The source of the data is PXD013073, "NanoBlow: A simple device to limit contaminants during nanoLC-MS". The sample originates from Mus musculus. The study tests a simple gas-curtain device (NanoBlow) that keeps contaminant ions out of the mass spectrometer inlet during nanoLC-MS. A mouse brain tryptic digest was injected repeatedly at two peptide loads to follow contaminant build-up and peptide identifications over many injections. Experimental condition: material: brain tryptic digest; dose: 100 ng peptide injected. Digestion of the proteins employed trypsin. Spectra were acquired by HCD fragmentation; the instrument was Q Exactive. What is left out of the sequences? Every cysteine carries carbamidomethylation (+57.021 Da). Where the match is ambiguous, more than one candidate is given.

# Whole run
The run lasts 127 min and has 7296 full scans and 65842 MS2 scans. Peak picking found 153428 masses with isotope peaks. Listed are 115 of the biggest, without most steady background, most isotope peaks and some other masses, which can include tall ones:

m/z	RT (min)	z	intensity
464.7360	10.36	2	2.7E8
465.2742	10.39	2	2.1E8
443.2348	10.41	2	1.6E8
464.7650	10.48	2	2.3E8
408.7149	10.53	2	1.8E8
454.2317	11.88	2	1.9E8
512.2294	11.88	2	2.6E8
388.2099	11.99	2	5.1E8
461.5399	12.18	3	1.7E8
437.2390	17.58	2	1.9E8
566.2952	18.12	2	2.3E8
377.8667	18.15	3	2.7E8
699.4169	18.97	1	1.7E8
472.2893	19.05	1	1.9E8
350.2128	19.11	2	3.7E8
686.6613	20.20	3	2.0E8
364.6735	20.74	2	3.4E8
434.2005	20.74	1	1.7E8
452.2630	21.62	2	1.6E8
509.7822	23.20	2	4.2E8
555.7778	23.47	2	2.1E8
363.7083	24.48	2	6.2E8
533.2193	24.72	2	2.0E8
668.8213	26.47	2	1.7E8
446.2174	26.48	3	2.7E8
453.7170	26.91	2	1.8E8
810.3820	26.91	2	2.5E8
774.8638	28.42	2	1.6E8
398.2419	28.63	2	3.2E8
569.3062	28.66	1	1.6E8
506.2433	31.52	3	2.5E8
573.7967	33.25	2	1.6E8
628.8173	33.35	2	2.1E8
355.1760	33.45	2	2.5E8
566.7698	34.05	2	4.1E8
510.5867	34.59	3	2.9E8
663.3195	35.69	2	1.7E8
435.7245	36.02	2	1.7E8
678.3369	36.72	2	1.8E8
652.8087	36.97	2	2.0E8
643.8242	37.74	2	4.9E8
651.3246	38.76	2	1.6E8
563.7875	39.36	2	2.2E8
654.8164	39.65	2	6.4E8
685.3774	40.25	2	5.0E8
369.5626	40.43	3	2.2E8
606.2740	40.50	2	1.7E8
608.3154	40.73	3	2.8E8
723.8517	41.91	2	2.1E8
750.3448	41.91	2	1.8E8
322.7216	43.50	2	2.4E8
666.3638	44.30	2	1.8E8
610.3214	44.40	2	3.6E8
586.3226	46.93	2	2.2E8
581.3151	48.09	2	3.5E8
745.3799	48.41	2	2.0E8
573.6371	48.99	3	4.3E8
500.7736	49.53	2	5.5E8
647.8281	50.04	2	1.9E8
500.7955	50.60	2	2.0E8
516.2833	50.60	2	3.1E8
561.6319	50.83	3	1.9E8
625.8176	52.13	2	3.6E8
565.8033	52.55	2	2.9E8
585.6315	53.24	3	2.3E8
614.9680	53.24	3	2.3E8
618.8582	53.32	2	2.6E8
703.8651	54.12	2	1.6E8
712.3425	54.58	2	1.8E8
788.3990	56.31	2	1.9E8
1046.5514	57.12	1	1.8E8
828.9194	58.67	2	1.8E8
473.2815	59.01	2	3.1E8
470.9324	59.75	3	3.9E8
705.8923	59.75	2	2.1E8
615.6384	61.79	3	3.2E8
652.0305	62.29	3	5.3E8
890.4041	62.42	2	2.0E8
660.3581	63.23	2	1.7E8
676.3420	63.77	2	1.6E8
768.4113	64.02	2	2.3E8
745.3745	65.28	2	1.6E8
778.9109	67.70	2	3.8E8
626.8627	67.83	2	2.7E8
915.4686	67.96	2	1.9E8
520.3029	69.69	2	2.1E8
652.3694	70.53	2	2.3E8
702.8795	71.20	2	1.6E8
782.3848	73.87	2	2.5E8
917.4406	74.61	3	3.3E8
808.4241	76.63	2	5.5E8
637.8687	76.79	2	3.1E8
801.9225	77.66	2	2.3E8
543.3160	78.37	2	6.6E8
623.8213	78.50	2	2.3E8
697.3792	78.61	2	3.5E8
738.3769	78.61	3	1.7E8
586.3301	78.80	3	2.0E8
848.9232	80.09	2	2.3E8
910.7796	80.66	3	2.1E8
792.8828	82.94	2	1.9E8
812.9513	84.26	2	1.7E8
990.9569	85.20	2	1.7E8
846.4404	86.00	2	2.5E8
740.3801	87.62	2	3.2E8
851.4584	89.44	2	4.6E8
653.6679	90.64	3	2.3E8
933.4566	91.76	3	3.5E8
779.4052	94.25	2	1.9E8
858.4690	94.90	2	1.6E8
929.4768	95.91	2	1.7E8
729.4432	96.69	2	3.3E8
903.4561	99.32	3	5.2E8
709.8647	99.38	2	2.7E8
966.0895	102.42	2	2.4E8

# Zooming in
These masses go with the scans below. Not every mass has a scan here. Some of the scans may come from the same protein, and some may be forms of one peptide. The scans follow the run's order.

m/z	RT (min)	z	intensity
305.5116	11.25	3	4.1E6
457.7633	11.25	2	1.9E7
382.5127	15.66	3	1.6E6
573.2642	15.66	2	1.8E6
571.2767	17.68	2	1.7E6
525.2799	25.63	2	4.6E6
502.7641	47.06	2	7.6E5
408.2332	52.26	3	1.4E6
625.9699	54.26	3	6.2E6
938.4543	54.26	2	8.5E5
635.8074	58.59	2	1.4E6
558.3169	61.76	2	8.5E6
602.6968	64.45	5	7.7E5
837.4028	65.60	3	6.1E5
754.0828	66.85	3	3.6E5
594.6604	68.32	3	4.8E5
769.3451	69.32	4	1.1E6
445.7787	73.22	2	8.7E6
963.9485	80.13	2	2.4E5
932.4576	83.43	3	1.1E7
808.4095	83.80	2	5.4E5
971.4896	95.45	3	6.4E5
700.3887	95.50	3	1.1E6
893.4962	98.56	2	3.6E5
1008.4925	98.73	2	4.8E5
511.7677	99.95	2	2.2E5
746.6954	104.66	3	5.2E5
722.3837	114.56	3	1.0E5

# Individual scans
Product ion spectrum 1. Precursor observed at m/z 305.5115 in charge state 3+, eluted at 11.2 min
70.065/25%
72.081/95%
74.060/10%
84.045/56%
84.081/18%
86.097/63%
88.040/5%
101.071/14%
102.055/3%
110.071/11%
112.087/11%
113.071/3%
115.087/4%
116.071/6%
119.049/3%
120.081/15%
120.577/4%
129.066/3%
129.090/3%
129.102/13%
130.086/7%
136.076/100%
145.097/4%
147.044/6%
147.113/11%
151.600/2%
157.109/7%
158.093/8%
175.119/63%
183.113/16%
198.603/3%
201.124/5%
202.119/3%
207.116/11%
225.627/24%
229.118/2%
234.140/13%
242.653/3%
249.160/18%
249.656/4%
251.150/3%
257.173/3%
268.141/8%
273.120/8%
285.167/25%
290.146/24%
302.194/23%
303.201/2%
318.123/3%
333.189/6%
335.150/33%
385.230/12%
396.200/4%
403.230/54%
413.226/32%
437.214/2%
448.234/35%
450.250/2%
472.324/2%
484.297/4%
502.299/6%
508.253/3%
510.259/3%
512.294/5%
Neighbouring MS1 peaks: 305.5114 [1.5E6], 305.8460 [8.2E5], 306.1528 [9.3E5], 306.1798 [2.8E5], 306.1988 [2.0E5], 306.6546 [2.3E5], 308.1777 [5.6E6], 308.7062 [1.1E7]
Peaks accounted for:
y1 +R 175.119
y2 +D 290.146
y3 +L 403.230
y3^2 202.119
y4 +V 502.299
b2 +RQ 285.167
b3 +Q 413.226
b3^2 207.116
b4 +V 512.294
y1-18 157.109
y1-17 158.093
y2-17 273.120
b2-17 268.141
b3-17 396.200
b3-17^2 198.603
a2 257.173
a3 385.230
a4 484.297
int LD-28 201.124
int LD 229.118
Imm-V 72.081
Imm-Q-17 84.045
Imm-L/I 86.097
Imm-D 88.040
Imm-Q 101.071
Imm-R-17 112.087
ID: RQQVLDR
Confidence: 98%
Source protein: Spectrin alpha chain, non-erythrocytic 1 (Sptan1, P16546)

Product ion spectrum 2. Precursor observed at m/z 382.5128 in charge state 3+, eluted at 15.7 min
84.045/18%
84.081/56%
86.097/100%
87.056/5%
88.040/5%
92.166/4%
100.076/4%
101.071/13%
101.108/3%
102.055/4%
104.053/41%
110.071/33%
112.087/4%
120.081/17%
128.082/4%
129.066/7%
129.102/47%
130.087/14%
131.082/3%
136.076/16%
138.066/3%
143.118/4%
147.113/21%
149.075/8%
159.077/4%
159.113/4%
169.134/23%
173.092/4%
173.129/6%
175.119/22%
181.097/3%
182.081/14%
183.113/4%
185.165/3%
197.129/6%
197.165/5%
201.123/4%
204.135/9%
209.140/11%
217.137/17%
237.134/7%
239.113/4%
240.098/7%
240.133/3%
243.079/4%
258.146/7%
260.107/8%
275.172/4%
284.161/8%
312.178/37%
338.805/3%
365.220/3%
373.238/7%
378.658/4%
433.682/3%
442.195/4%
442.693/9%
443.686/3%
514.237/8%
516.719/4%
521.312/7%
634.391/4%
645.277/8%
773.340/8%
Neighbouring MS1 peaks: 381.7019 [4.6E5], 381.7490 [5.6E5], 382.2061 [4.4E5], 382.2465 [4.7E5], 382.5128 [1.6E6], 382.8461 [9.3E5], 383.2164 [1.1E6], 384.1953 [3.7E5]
Peaks accounted for:
y1 +R 175.119
y2 +H 312.178
y4 +SD 514.237
y5 +M 645.277
y6 +Q 773.340
y8^2 +MQ 516.719
y6-17^2 378.658
y7-18^2 442.195
a2 217.137
Imm-Q-17 84.045
Imm-L/I 86.097
Imm-D 88.040
Imm-Q 101.071
Imm-M 104.053
Imm-H 110.071
Imm-R-17 112.087
ID: IMQQMSDHR
Confidence: 99%
Source protein: N(G),N(G)-dimethylarginine dimethylaminohydrolase 1 (Ddah1, Q9CWS0)

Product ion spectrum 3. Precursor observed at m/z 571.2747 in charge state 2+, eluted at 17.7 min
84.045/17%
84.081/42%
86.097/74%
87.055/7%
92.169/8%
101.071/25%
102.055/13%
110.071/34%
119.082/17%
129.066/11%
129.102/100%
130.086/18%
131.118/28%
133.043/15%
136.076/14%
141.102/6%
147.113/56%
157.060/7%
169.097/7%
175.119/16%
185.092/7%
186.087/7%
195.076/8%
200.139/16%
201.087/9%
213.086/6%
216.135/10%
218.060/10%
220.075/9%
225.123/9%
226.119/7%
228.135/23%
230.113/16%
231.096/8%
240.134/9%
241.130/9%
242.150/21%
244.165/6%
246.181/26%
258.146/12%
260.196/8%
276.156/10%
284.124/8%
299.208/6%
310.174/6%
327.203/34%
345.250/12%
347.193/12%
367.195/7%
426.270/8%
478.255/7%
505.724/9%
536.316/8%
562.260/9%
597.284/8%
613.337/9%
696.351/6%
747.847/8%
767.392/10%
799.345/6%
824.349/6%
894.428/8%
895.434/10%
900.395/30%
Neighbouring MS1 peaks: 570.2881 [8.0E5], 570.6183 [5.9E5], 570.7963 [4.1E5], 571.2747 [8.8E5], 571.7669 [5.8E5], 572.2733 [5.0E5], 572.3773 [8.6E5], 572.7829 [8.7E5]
Peaks accounted for:
y1 +K 147.113
y2 +Y 310.174
y7 799.345
y8 +T 900.395
b2 +LQ 242.150
y1-18 129.102
y1-17 130.086
y9-18^2 505.724
b2-17 225.123
Imm-E-18 84.045
Imm-K-17 84.081
Imm-L/I 86.097
Imm-Q 101.071
Imm-E 102.055
Imm-Y 136.076
ID: LQTASDESYK
Confidence: 90%
Source protein: Spectrin alpha chain, non-erythrocytic 1 (Sptan1, P16546)

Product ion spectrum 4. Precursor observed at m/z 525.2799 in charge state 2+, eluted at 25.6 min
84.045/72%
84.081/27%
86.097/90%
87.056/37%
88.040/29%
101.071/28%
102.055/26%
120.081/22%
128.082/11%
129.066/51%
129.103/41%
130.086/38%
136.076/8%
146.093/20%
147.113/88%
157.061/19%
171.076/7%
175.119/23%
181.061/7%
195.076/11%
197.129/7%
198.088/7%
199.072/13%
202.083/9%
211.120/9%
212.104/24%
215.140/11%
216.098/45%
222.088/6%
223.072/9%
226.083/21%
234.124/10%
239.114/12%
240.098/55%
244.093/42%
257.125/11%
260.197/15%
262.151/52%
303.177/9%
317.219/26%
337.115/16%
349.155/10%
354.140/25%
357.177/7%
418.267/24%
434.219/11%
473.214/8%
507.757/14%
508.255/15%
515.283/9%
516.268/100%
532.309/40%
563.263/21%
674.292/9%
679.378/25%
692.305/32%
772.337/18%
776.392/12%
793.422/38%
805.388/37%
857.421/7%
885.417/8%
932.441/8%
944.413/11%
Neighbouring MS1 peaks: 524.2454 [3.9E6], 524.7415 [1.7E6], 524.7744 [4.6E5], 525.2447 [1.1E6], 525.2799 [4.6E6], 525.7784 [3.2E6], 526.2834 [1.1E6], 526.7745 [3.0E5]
Peaks accounted for:
y1 +K 147.113
y2 +I 260.197
y3 +G 317.219
y4 +T 418.267
y5 +N 532.309
y6 +F 679.378
y7 +N 793.422
b2 +QQ 257.125
y1-18 129.103
y1-17 130.086
y5-17 515.283
y7-17 776.392
b2-18 239.114
b2-17 240.098
b3-17 354.140
b7-18 772.337
b8-18 885.417
a1 101.071
p-18^2 516.268
int NT-18 198.088
int NT 216.098
Imm-Q-17 84.045
Imm-K-17 84.081
Imm-L/I 86.097
Imm-N 87.056
Imm-F 120.081
ID: QQNFNTGIK
Confidence: 90%
Source protein: Spectrin alpha chain, non-erythrocytic 1 (Sptan1, P16546)
Likely co-fragmented peptide: NELEEMQR [z=2] - y1 175.119, b2 244.093, y2 303.177, b3 357.177, y3 434.219, y4 563.263, y5 692.305, y6 805.388

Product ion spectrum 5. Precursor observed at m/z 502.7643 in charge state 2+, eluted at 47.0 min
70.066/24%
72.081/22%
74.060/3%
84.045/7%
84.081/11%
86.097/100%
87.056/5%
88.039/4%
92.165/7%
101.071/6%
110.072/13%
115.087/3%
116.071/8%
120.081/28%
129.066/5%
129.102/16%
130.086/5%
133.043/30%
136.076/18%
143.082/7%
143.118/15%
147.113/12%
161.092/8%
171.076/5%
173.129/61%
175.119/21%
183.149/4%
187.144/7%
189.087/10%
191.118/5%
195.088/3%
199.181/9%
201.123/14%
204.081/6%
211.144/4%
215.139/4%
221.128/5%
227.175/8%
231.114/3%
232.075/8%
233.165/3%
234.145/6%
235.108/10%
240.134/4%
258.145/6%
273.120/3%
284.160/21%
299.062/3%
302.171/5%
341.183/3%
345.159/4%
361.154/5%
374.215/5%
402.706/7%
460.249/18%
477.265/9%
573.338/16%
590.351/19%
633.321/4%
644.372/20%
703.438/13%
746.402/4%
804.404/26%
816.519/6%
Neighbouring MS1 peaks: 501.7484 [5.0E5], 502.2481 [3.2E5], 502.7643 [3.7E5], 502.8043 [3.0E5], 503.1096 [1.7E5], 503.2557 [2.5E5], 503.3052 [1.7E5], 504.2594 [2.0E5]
Peaks accounted for:
y1 +R 175.119
y4 +GID 460.249
y5 +L 573.338
y6 +A 644.372
y7 +C 804.404
y7^2 402.706
b2 +SL 201.123
b3 +C 361.154
y2-17 273.120
a2 173.129
int LCA 345.159
Imm-L/I 86.097
Imm-D 88.039
Imm-C(cam) 133.043
ID: SLCALGIDR
Confidence: 99%
Source protein: G-protein coupled receptor 37-like 1 (Gpr37l1, Q99JG2)

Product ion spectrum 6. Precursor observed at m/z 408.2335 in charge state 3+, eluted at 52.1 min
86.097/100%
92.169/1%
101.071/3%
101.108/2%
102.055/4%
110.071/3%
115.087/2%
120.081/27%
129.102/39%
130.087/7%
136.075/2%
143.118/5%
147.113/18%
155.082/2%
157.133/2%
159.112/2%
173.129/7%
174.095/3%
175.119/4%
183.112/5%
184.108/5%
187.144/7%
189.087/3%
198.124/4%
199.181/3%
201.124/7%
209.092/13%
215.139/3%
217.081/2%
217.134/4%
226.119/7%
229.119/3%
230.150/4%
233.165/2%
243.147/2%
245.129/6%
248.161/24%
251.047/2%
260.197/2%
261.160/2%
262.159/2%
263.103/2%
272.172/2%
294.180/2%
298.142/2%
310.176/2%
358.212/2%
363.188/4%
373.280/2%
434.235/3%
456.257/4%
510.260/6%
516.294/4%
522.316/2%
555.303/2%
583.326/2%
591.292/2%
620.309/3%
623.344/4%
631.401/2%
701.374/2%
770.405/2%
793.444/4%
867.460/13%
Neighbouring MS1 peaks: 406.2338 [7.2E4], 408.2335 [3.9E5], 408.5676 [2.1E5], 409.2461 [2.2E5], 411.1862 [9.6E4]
Peaks accounted for:
y1 +K 147.113
y2 +T 248.161
y3 +D 363.188
y4 +F 510.260
y5 +L 623.344
y6 +F 770.405
y7 +P 867.460
y7^2 434.235
y9^2 +NK 555.303
y1-18 129.102
y1-17 130.087
y2-18 230.150
b5-17 583.326
int DT-28 189.087
int DT 217.081
int PF-28 217.134
int FL-28 233.165
int NK 243.147
int PF 245.129
int FL 261.160
int FD 263.103
int PFL 358.212
int PFLFD 620.309
Imm-L/I 86.097
Imm-K 101.108
Imm-F 120.081
ID: LNKPFLFDTK
Confidence: 99%
Source protein: Calnexin (Canx, P35564)

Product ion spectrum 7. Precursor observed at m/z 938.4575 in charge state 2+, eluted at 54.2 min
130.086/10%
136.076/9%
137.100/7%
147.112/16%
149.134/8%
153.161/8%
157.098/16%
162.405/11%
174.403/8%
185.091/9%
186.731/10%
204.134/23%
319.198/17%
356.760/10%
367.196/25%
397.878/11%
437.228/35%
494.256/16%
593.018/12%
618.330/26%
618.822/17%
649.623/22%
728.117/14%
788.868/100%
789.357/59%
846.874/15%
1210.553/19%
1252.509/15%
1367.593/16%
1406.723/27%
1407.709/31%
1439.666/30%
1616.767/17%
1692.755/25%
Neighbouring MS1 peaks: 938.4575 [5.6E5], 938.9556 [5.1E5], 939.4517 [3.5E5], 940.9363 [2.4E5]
Peaks accounted for:
y1 +K 147.112
y2 +G 204.134
y3 +Y 367.196
y13 1439.666
y14^2 +H 788.868
b3 +WLH 437.228
y1-17 130.086
Imm-Y 136.076
ID: WLHGLESQIQSDDYGK
Confidence: 90%
Source protein: Spectrin beta chain, non-erythrocytic 1 (Sptbn1, Q62261)

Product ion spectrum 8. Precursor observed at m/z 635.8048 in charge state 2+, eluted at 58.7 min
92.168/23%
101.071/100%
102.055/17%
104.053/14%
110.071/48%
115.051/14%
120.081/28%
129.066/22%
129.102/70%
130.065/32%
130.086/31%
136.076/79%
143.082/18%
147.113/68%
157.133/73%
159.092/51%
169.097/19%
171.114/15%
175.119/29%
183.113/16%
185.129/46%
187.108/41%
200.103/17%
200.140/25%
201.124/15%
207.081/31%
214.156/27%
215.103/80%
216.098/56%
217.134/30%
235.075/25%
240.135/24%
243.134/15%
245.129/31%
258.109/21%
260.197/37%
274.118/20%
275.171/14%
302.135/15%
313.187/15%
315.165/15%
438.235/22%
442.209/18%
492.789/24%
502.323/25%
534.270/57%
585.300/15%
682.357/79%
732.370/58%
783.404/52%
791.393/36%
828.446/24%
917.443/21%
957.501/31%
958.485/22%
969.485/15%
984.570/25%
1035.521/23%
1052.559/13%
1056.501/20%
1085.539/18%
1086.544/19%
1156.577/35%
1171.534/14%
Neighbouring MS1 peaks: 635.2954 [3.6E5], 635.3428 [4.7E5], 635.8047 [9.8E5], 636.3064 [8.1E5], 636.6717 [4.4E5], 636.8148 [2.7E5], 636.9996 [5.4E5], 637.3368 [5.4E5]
Peaks accounted for:
y1 +K 147.113
y2 +Q 275.171
y3 +Y 438.235
y4 +F 585.300
y5 +P 682.357
y6 +T 783.404
y7 +W 969.485
y9 +DS 1171.534
b2 +VD 215.103
b3 +S 302.135
y1-18 129.102
y1-17 130.086
a2 187.108
Imm-Q 101.071
Imm-F 120.081
Imm-Y 136.076
Imm-W 159.092
ID: VDSWTPFYQK
Confidence: 90%
Source protein: Contactin-associated protein 1 (Cntnap1, O54991)
Likely co-fragmented peptide: TNVLGHLQQGGAPTPFDR [z=3] - y1 175.119, b2 216.098, b3 315.165, y4 534.270, y6 732.370, y9 917.443

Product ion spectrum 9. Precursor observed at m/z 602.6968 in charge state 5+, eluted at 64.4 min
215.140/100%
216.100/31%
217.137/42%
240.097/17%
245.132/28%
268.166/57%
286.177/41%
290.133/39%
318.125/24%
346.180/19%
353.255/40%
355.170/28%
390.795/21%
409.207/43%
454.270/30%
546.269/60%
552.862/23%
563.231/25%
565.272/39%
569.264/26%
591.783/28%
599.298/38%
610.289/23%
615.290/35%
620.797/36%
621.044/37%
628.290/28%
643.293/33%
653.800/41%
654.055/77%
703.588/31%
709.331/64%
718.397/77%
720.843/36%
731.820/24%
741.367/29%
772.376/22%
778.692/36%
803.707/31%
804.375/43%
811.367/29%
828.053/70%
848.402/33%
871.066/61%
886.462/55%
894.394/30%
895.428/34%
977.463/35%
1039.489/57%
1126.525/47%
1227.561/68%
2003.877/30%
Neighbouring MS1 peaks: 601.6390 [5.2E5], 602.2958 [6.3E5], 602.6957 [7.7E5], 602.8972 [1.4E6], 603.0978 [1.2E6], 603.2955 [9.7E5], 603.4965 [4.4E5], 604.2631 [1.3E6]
Peaks accounted for:
y3 +FDK 409.207
y4 +H 546.269
y5 +Y 709.331
y5^2 355.170
y7 +SV 895.428
y9 +GS 1039.489
y10 +S 1126.525
y11 +T 1227.561
y21^3 803.707
y23^3 +MA 871.066
b3 +LAT 286.177
b3-18 268.166
b18-17^2 977.463
p-17^5 599.298
int TLM 346.180
ID: LATLMATEEGRPHFEVTSGSSVYHFDK
Confidence: 90%
Source protein: Histone-lysine N-methyltransferase SETD7 (Setd7, Q8VHL1)

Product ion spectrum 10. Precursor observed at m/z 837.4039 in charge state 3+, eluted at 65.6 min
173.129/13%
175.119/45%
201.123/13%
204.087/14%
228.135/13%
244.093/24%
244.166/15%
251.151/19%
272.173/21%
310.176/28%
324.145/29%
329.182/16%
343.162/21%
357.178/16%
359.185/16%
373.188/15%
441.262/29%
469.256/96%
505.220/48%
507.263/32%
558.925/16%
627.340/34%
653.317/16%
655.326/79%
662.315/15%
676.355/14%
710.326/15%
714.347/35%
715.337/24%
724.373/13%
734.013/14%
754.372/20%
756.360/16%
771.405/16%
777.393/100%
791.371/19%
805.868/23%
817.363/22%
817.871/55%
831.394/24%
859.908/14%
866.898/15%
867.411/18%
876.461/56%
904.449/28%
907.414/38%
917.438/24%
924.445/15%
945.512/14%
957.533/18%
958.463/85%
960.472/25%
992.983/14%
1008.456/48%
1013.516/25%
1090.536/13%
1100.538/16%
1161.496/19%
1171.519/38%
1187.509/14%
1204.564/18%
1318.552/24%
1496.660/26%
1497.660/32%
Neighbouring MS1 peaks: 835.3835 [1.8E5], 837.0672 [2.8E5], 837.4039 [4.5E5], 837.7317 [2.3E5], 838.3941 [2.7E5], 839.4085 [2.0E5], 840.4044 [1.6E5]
Peaks accounted for: no assignments
ID: unknown

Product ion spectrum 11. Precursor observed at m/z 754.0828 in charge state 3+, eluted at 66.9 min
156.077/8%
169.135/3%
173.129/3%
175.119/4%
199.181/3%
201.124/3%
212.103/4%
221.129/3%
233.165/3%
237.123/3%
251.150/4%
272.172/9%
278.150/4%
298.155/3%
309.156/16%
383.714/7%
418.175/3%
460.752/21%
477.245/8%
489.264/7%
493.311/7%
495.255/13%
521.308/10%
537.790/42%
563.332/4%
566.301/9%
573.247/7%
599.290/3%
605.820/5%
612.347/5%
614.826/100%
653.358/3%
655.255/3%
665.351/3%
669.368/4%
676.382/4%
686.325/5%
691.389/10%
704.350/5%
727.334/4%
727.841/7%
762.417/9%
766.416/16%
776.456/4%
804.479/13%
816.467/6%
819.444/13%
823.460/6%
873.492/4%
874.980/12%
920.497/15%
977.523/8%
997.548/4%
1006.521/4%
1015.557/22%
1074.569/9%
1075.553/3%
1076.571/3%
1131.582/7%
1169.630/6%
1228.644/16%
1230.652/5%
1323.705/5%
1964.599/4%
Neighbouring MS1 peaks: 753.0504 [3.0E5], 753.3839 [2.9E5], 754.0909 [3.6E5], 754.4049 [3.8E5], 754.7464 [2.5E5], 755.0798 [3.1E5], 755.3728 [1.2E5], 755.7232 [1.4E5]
Peaks accounted for: no assignments
ID: no peptide assigned

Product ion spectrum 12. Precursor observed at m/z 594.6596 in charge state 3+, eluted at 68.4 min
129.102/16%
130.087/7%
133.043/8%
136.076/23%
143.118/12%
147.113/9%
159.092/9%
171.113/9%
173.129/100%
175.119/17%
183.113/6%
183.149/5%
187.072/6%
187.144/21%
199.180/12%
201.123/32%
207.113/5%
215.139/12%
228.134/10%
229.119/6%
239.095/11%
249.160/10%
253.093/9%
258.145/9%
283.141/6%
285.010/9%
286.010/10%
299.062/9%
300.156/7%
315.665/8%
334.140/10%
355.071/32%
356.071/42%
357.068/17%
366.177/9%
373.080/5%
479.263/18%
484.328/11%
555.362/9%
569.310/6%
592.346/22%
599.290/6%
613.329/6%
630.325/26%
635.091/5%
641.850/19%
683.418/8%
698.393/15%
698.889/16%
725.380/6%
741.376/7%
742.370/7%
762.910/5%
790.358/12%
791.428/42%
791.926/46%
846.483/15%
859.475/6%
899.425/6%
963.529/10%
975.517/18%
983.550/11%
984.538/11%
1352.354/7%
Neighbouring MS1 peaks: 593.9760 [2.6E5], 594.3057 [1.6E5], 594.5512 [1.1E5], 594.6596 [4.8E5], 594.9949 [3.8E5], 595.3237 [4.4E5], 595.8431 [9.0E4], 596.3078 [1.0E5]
Peaks accounted for:
y1 +R 175.119
y4 +PLV 484.328
y5 +A 555.362
y6 +Q 683.418
y7 +Y 846.483
y8 +H 983.550
y10^2 +LE 613.329
y11^2 +G 641.850
y12^2 +L 698.393
y13^2 +E 762.910
y14^2 +G 791.428
b2 +SL 201.123
b3 +G 258.145
b2-18 183.113
a2 173.129
int LGE 300.156
Imm-Y 136.076
y12^2 iso1 698.889
y14^2 iso1 791.926
ID: SLGELGLEHYQAPLVR
Confidence: 99%
Source protein: Opioid growth factor receptor (Ogfr, Q99PG2)

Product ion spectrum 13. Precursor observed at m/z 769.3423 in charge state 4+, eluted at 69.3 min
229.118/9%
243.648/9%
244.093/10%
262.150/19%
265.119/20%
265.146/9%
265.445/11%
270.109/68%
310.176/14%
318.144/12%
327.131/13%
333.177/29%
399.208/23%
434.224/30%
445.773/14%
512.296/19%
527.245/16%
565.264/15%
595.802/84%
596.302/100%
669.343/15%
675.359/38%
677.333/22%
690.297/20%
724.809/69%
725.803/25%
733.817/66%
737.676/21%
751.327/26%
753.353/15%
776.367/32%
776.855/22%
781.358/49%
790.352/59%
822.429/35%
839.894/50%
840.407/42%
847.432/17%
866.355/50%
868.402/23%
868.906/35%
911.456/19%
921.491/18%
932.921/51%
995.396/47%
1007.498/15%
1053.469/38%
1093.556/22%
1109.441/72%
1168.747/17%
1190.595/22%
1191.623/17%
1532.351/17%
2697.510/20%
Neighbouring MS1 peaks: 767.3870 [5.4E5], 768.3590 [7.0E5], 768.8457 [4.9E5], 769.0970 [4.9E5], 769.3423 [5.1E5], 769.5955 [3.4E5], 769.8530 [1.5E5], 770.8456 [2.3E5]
Peaks accounted for:
y3 +GEK 333.177
y4 +T 434.224
y5 +M 565.264
y7 +GE 751.327
y8 +D 866.355
y9 +E 995.396
y10 +N 1109.441
b6 753.353
b8 +HY 1053.469
b8^2 527.245
b12^2 690.297
b13^2 +S 733.817
b14^2 +L 790.352
b15^2 +V 839.894
b16^2 +G 868.402
b17^2 +E 932.921
b13-18^2 724.809
b14-18^2 781.358
int EV 229.118
int NE 244.093
int PDG 270.109
int PDGG 327.131
b16^2 iso1 868.906
ID: HGVCWIHYPDGGSLVGEVNEDGEMTGEK at M+2
Confidence: 95%
Source protein: Histone-lysine N-methyltransferase SETD7 (Setd7, Q8VHL1)

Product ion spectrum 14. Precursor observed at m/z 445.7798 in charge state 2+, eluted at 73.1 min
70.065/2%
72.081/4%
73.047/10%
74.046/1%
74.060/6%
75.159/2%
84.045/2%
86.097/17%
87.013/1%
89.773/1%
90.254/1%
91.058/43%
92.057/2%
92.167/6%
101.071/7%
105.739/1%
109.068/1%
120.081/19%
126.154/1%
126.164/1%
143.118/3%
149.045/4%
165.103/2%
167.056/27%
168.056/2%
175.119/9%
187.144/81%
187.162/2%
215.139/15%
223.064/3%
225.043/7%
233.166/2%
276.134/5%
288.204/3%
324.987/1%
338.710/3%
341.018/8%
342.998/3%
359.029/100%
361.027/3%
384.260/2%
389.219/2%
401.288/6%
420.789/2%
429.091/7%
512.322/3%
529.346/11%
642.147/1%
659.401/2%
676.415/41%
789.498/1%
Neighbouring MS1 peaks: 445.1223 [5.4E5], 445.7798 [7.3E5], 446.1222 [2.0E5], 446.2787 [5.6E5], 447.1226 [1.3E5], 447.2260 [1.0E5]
Peaks accounted for:
y1 +R 175.119
y2 +L 288.204
y3 +L 401.288
y4 +Q 529.346
y5 +F 676.415
y5^2 338.710
y6 +L 789.498
b2 +TL 215.139
y3-17 384.260
y4-17 512.322
a1 74.060
a2 187.144
int FQ 276.134
int LFQ 389.219
Imm-Q-17 84.045
Imm-L/I 86.097
Imm-Q 101.071
Imm-F 120.081
ID: TLFQLLR
Confidence: 99%
Source protein: NADH dehydrogenase [ubiquinone] 1 beta subcomplex subunit 1 (Ndufb1, P0DN34)

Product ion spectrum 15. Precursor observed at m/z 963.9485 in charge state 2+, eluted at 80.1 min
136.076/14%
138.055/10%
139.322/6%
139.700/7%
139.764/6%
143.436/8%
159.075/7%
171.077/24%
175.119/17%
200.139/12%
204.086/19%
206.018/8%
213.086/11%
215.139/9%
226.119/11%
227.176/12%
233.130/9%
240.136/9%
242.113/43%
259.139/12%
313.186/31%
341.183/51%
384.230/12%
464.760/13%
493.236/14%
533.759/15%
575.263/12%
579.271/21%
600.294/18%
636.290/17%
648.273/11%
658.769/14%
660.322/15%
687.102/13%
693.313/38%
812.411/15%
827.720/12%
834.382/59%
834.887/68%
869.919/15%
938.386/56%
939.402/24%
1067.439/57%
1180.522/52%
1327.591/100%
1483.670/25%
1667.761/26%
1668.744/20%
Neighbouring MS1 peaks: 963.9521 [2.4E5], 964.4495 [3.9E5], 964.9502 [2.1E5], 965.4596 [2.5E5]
Peaks accounted for:
y1 +R 175.119
y4 +PFC 579.271
y5 +G 636.290
y6 +G 693.313
y8 +NM 938.386
y9 +E 1067.439
y10 +L 1180.522
y11 +F 1327.591
y13 +GV 1483.670
y15 +PS 1667.761
y15^2 834.382
b7 600.294
b2-18 171.077
b3-18 242.113
int SA 159.075
int PSGV 341.183
y15^2 iso1 834.887
ID: TSAPSGVFLENMGGPFCR
Confidence: 99%
Source protein: Contactin-associated protein 1 (Cntnap1, O54991)

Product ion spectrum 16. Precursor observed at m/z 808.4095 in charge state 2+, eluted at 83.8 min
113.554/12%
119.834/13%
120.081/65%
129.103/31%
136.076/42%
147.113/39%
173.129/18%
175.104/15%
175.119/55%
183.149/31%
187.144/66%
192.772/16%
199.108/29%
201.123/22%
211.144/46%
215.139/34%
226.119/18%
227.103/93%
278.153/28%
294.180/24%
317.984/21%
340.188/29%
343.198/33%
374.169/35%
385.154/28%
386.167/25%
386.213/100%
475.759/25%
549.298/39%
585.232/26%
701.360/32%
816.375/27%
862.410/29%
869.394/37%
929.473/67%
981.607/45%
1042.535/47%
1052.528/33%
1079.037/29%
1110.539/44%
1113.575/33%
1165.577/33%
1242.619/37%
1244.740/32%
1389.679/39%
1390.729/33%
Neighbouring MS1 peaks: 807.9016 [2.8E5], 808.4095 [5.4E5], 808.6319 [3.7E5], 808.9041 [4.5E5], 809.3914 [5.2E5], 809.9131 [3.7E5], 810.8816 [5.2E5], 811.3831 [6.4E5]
Peaks accounted for:
y1 +R 175.119
y3 +PN 386.213
y6 +TVD 701.360
y7 +D 816.375
y8 +L 929.473
y9 +I 1042.535
y10 +A 1113.575
y11 +E 1242.619
y12 +F 1389.679
b2 +PE 227.103
b3 +F 374.169
a2 199.108
Imm-F 120.081
ID: PEFEAILDTVDPNR
Confidence: 99%
Source protein: Spectrin alpha chain, non-erythrocytic 1 (Sptan1, P16546)

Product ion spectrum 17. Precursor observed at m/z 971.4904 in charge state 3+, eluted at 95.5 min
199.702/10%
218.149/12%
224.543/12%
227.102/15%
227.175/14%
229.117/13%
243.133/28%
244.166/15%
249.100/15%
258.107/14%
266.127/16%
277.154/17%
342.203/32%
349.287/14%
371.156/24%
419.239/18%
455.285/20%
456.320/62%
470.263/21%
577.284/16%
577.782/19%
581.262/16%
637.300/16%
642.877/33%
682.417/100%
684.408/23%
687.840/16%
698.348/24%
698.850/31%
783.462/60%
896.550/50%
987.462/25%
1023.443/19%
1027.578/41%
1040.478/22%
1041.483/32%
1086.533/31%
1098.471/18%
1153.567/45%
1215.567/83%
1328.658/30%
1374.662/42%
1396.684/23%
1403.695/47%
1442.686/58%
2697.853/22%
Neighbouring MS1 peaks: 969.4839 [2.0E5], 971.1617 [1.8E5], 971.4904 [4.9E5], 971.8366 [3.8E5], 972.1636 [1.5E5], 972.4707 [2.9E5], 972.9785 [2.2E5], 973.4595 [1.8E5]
Peaks accounted for:
y4 456.320
y6 +PE 682.417
y7 +T 783.462
y8 +L 896.550
y9 +M 1027.578
y12 +DCT 1403.695
b2 +QH 266.127
b8 1040.478
b9 +I 1153.567
b9^2 577.284
b11^2 +LE 698.348
b2-17 249.100
b5-17 637.300
b8-17 1023.443
b23-17^2 1374.662
int PE 227.102
int IL 227.175
int ID 229.117
int LE 243.133
int QE 258.107
b9^2 iso1 577.782
b11^2 iso1 698.850
b8 iso1 1041.483
ID: QHFIQEEQILEIDCTMLTPEPVLK at M+1
Confidence: 50%
Close rivals: QHFIQ[+0.9840]EEQILEIDCTMLTPEPVLK (15%); QHFIQEEQ[+0.9840]ILEIDCTMLTPEPVLK (10%)
Source protein: Glycine--tRNA ligase (Gars1, Q9CZD3), if the peptide is right

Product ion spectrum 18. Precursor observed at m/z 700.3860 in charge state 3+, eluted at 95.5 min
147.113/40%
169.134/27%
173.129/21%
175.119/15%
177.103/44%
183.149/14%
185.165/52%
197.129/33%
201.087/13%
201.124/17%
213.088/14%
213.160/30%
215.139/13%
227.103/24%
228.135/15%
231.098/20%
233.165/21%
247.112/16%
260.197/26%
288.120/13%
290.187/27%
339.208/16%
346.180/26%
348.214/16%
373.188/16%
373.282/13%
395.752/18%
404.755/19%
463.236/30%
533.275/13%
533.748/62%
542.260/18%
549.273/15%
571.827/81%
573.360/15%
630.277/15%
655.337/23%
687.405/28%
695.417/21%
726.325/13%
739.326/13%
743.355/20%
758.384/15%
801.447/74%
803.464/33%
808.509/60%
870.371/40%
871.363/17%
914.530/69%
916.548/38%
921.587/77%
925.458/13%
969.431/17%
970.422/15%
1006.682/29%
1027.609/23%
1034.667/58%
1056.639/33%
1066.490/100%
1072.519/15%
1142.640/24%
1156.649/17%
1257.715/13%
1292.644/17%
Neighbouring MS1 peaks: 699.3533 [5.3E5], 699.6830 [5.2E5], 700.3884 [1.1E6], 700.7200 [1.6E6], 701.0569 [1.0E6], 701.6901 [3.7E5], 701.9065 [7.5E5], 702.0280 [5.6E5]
Peaks accounted for:
y1 +K 147.113
y2 +L 260.197
y3 +L 373.282
y5 +AE 573.360
y6 +N 687.405
y7 +N 801.447
y8 +L 914.530
y9 +I 1027.609
y10 +E 1156.649
y11 +T 1257.715
b2 +IV 213.160
b7 743.355
b10 +VTE 1072.519
b7-17 726.325
b9-18 925.458
a2 185.165
int SEA 288.120
ID: IVENSEAVTEILNNAELLK
Confidence: 99%
Source protein: 26S proteasome non-ATPase regulatory subunit 5 (Psmd5, Q8BJY1)

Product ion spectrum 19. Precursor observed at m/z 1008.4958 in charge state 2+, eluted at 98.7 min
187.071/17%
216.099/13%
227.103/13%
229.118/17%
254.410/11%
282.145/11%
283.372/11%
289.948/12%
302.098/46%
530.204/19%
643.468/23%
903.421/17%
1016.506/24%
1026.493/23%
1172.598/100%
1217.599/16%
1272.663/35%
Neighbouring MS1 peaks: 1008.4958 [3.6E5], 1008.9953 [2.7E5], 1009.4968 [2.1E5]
Peaks accounted for:
y7 903.421
y8 +I 1016.506
y10 +GV 1172.598
b2 +GE 187.071
b3 +D 302.098
b5 +LD 530.204
int DL 229.118
ID: GEDLDSQVGVIDFSMYLK
Confidence: 90%
Source protein: Protein RUFY3 (Rufy3, Q9D394) (or a close relative)

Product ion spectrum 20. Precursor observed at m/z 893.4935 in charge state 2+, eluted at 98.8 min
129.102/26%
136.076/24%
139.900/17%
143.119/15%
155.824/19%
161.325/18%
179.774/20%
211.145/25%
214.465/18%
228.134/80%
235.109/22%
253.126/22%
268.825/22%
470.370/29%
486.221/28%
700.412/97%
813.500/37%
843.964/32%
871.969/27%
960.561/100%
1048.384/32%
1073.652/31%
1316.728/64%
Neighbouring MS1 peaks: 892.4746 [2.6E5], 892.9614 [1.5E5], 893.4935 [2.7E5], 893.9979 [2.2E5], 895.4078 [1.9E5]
Peaks accounted for:
y8 700.412
y9 +I 813.500
y10 +F 960.561
y11 +I 1073.652
y13 +NE 1316.728
b2 +LN 228.134
int LENE 486.221
ID: LNLENEIFIGGLVGAAR
Confidence: 90%
Source protein: Contactin-associated protein 1 (Cntnap1, O54991)

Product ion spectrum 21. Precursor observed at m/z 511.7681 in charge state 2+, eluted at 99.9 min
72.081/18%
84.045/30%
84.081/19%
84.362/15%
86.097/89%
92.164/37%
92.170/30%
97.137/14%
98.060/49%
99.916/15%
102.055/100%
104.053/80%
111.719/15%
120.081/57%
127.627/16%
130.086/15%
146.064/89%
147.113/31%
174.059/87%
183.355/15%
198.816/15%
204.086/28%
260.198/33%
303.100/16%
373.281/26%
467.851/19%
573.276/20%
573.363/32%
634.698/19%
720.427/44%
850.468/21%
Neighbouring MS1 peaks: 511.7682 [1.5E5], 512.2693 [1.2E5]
Peaks accounted for:
y1 +K 147.113
y2 +I 260.198
y3 +L 373.281
y5 +AE 573.363
y6 +F 720.427
b1 +[+42.0106]-M 174.059
b2 +E 303.100
y1-17 130.086
a1 146.064
Imm-E-18 84.045
Imm-K-17 84.081
Imm-L/I 86.097
Imm-E 102.055
Imm-M 104.053
Imm-F 120.081
ID: [+42.0106]-MEFAELIK
Confidence: 99%
Source protein: Myotubularin-related protein 9 (Mtmr9, Q9Z2D0)

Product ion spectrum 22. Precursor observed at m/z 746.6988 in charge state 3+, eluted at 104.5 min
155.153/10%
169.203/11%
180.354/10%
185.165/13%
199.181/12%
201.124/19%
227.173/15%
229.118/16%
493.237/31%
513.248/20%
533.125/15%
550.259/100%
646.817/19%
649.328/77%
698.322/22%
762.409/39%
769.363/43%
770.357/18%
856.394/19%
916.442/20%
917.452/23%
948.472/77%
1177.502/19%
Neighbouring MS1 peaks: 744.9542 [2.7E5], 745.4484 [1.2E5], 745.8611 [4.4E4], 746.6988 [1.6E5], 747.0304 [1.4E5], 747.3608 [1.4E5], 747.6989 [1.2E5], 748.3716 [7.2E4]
Peaks accounted for:
y5 493.237
y6 +G 550.259
y7 +V 649.328
y8 +I 762.409
y10 +GE 948.472
b4 513.248
b6 +GQ 698.322
b7 +A 769.363
b8 +F 916.442
b10 +CT 1177.502
b8 iso1 917.452
ID: HDFLGQAFCTLGEIVGSSGSR
Confidence: 99%
Source protein: Copine-5 (Cpne5, Q8JZW4)

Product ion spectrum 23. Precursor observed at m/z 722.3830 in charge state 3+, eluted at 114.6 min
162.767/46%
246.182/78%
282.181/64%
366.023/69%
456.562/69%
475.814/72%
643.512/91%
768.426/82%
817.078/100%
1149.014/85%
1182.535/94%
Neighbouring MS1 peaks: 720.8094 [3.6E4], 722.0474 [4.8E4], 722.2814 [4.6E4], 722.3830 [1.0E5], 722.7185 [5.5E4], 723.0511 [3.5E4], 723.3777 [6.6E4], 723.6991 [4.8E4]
Peaks accounted for:
y2 +VK 246.182
y10 1182.535
b7 768.426
int PIA 282.181
ID: MEPIAIIITDTEISEFDVK at M+1
Confidence: 60%
Source protein: A-kinase anchor protein 5 (Akap5, D3YVF0), if the peptide is right

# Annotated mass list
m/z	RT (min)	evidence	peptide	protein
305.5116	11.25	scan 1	RQQVLDR	Sptan1
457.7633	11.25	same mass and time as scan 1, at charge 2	RQQVLDR	Sptan1
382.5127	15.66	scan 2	IMQQMSDHR	Ddah1
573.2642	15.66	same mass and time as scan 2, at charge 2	IMQQMSDHR	Ddah1
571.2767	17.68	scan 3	LQTASDESYK	Sptan1
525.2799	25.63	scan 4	QQNFNTGIK	Sptan1
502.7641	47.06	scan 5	SLCALGIDR	Gpr37l1
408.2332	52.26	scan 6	LNKPFLFDTK	Canx
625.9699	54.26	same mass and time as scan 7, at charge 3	WLHGLESQIQSDDYGK	Sptbn1
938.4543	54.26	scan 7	WLHGLESQIQSDDYGK	Sptbn1
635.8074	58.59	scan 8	VDSWTPFYQK	Cntnap1
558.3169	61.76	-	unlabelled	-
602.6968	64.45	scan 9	LATLMATEEGRPHFEVTSGSSVYHFDK	Setd7
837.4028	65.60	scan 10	unlabelled	-
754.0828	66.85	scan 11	unlabelled	-
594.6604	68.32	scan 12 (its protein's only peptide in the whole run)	SLGELGLEHYQAPLVR	Ogfr (rests on one peptide)
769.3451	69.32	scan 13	HGVCWIHYPDGGSLVGEVNEDGEMTGEK at M+2	Setd7
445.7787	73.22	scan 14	TLFQLLR	Ndufb1
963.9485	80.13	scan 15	TSAPSGVFLENMGGPFCR	Cntnap1
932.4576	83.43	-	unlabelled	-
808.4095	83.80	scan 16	PEFEAILDTVDPNR	Sptan1
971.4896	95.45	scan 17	QHFIQEEQILEIDCTMLTPEPVLK at M+1 (uncertain)	Gars1, if the peptide is right
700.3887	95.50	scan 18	IVENSEAVTEILNNAELLK	Psmd5
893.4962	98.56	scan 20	LNLENEIFIGGLVGAAR	Cntnap1
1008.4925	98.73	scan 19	GEDLDSQVGVIDFSMYLK	Rufy3 (or a close relative)
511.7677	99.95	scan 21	[+42.0106]-MEFAELIK	Mtmr9
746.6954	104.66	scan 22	HDFLGQAFCTLGEIVGSSGSR	Cpne5
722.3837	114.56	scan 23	MEPIAIIITDTEISEFDVK at M+1 (uncertain)	Akap5, if the peptide is right

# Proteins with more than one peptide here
- Scans 1, 3, 4 and 16: 4 peptides of Spectrin alpha chain, non-erythrocytic 1 (Sptan1, P16546). These scans cover residues 19-25, 1571-1580, 1660-1668 and 2369-2382 of its 2472 residues.
- Scans 8, 15 and 20: 3 peptides of Contactin-associated protein 1 (Cntnap1, O54991). These scans cover residues 109-118, 296-312 and 816-833 of its 1385 residues.
- Scans 9 and 13: 2 peptides of Histone-lysine N-methyltransferase SETD7 (Setd7, Q8VHL1). These scans cover residues 116-143 and 169-195 of its 366 residues.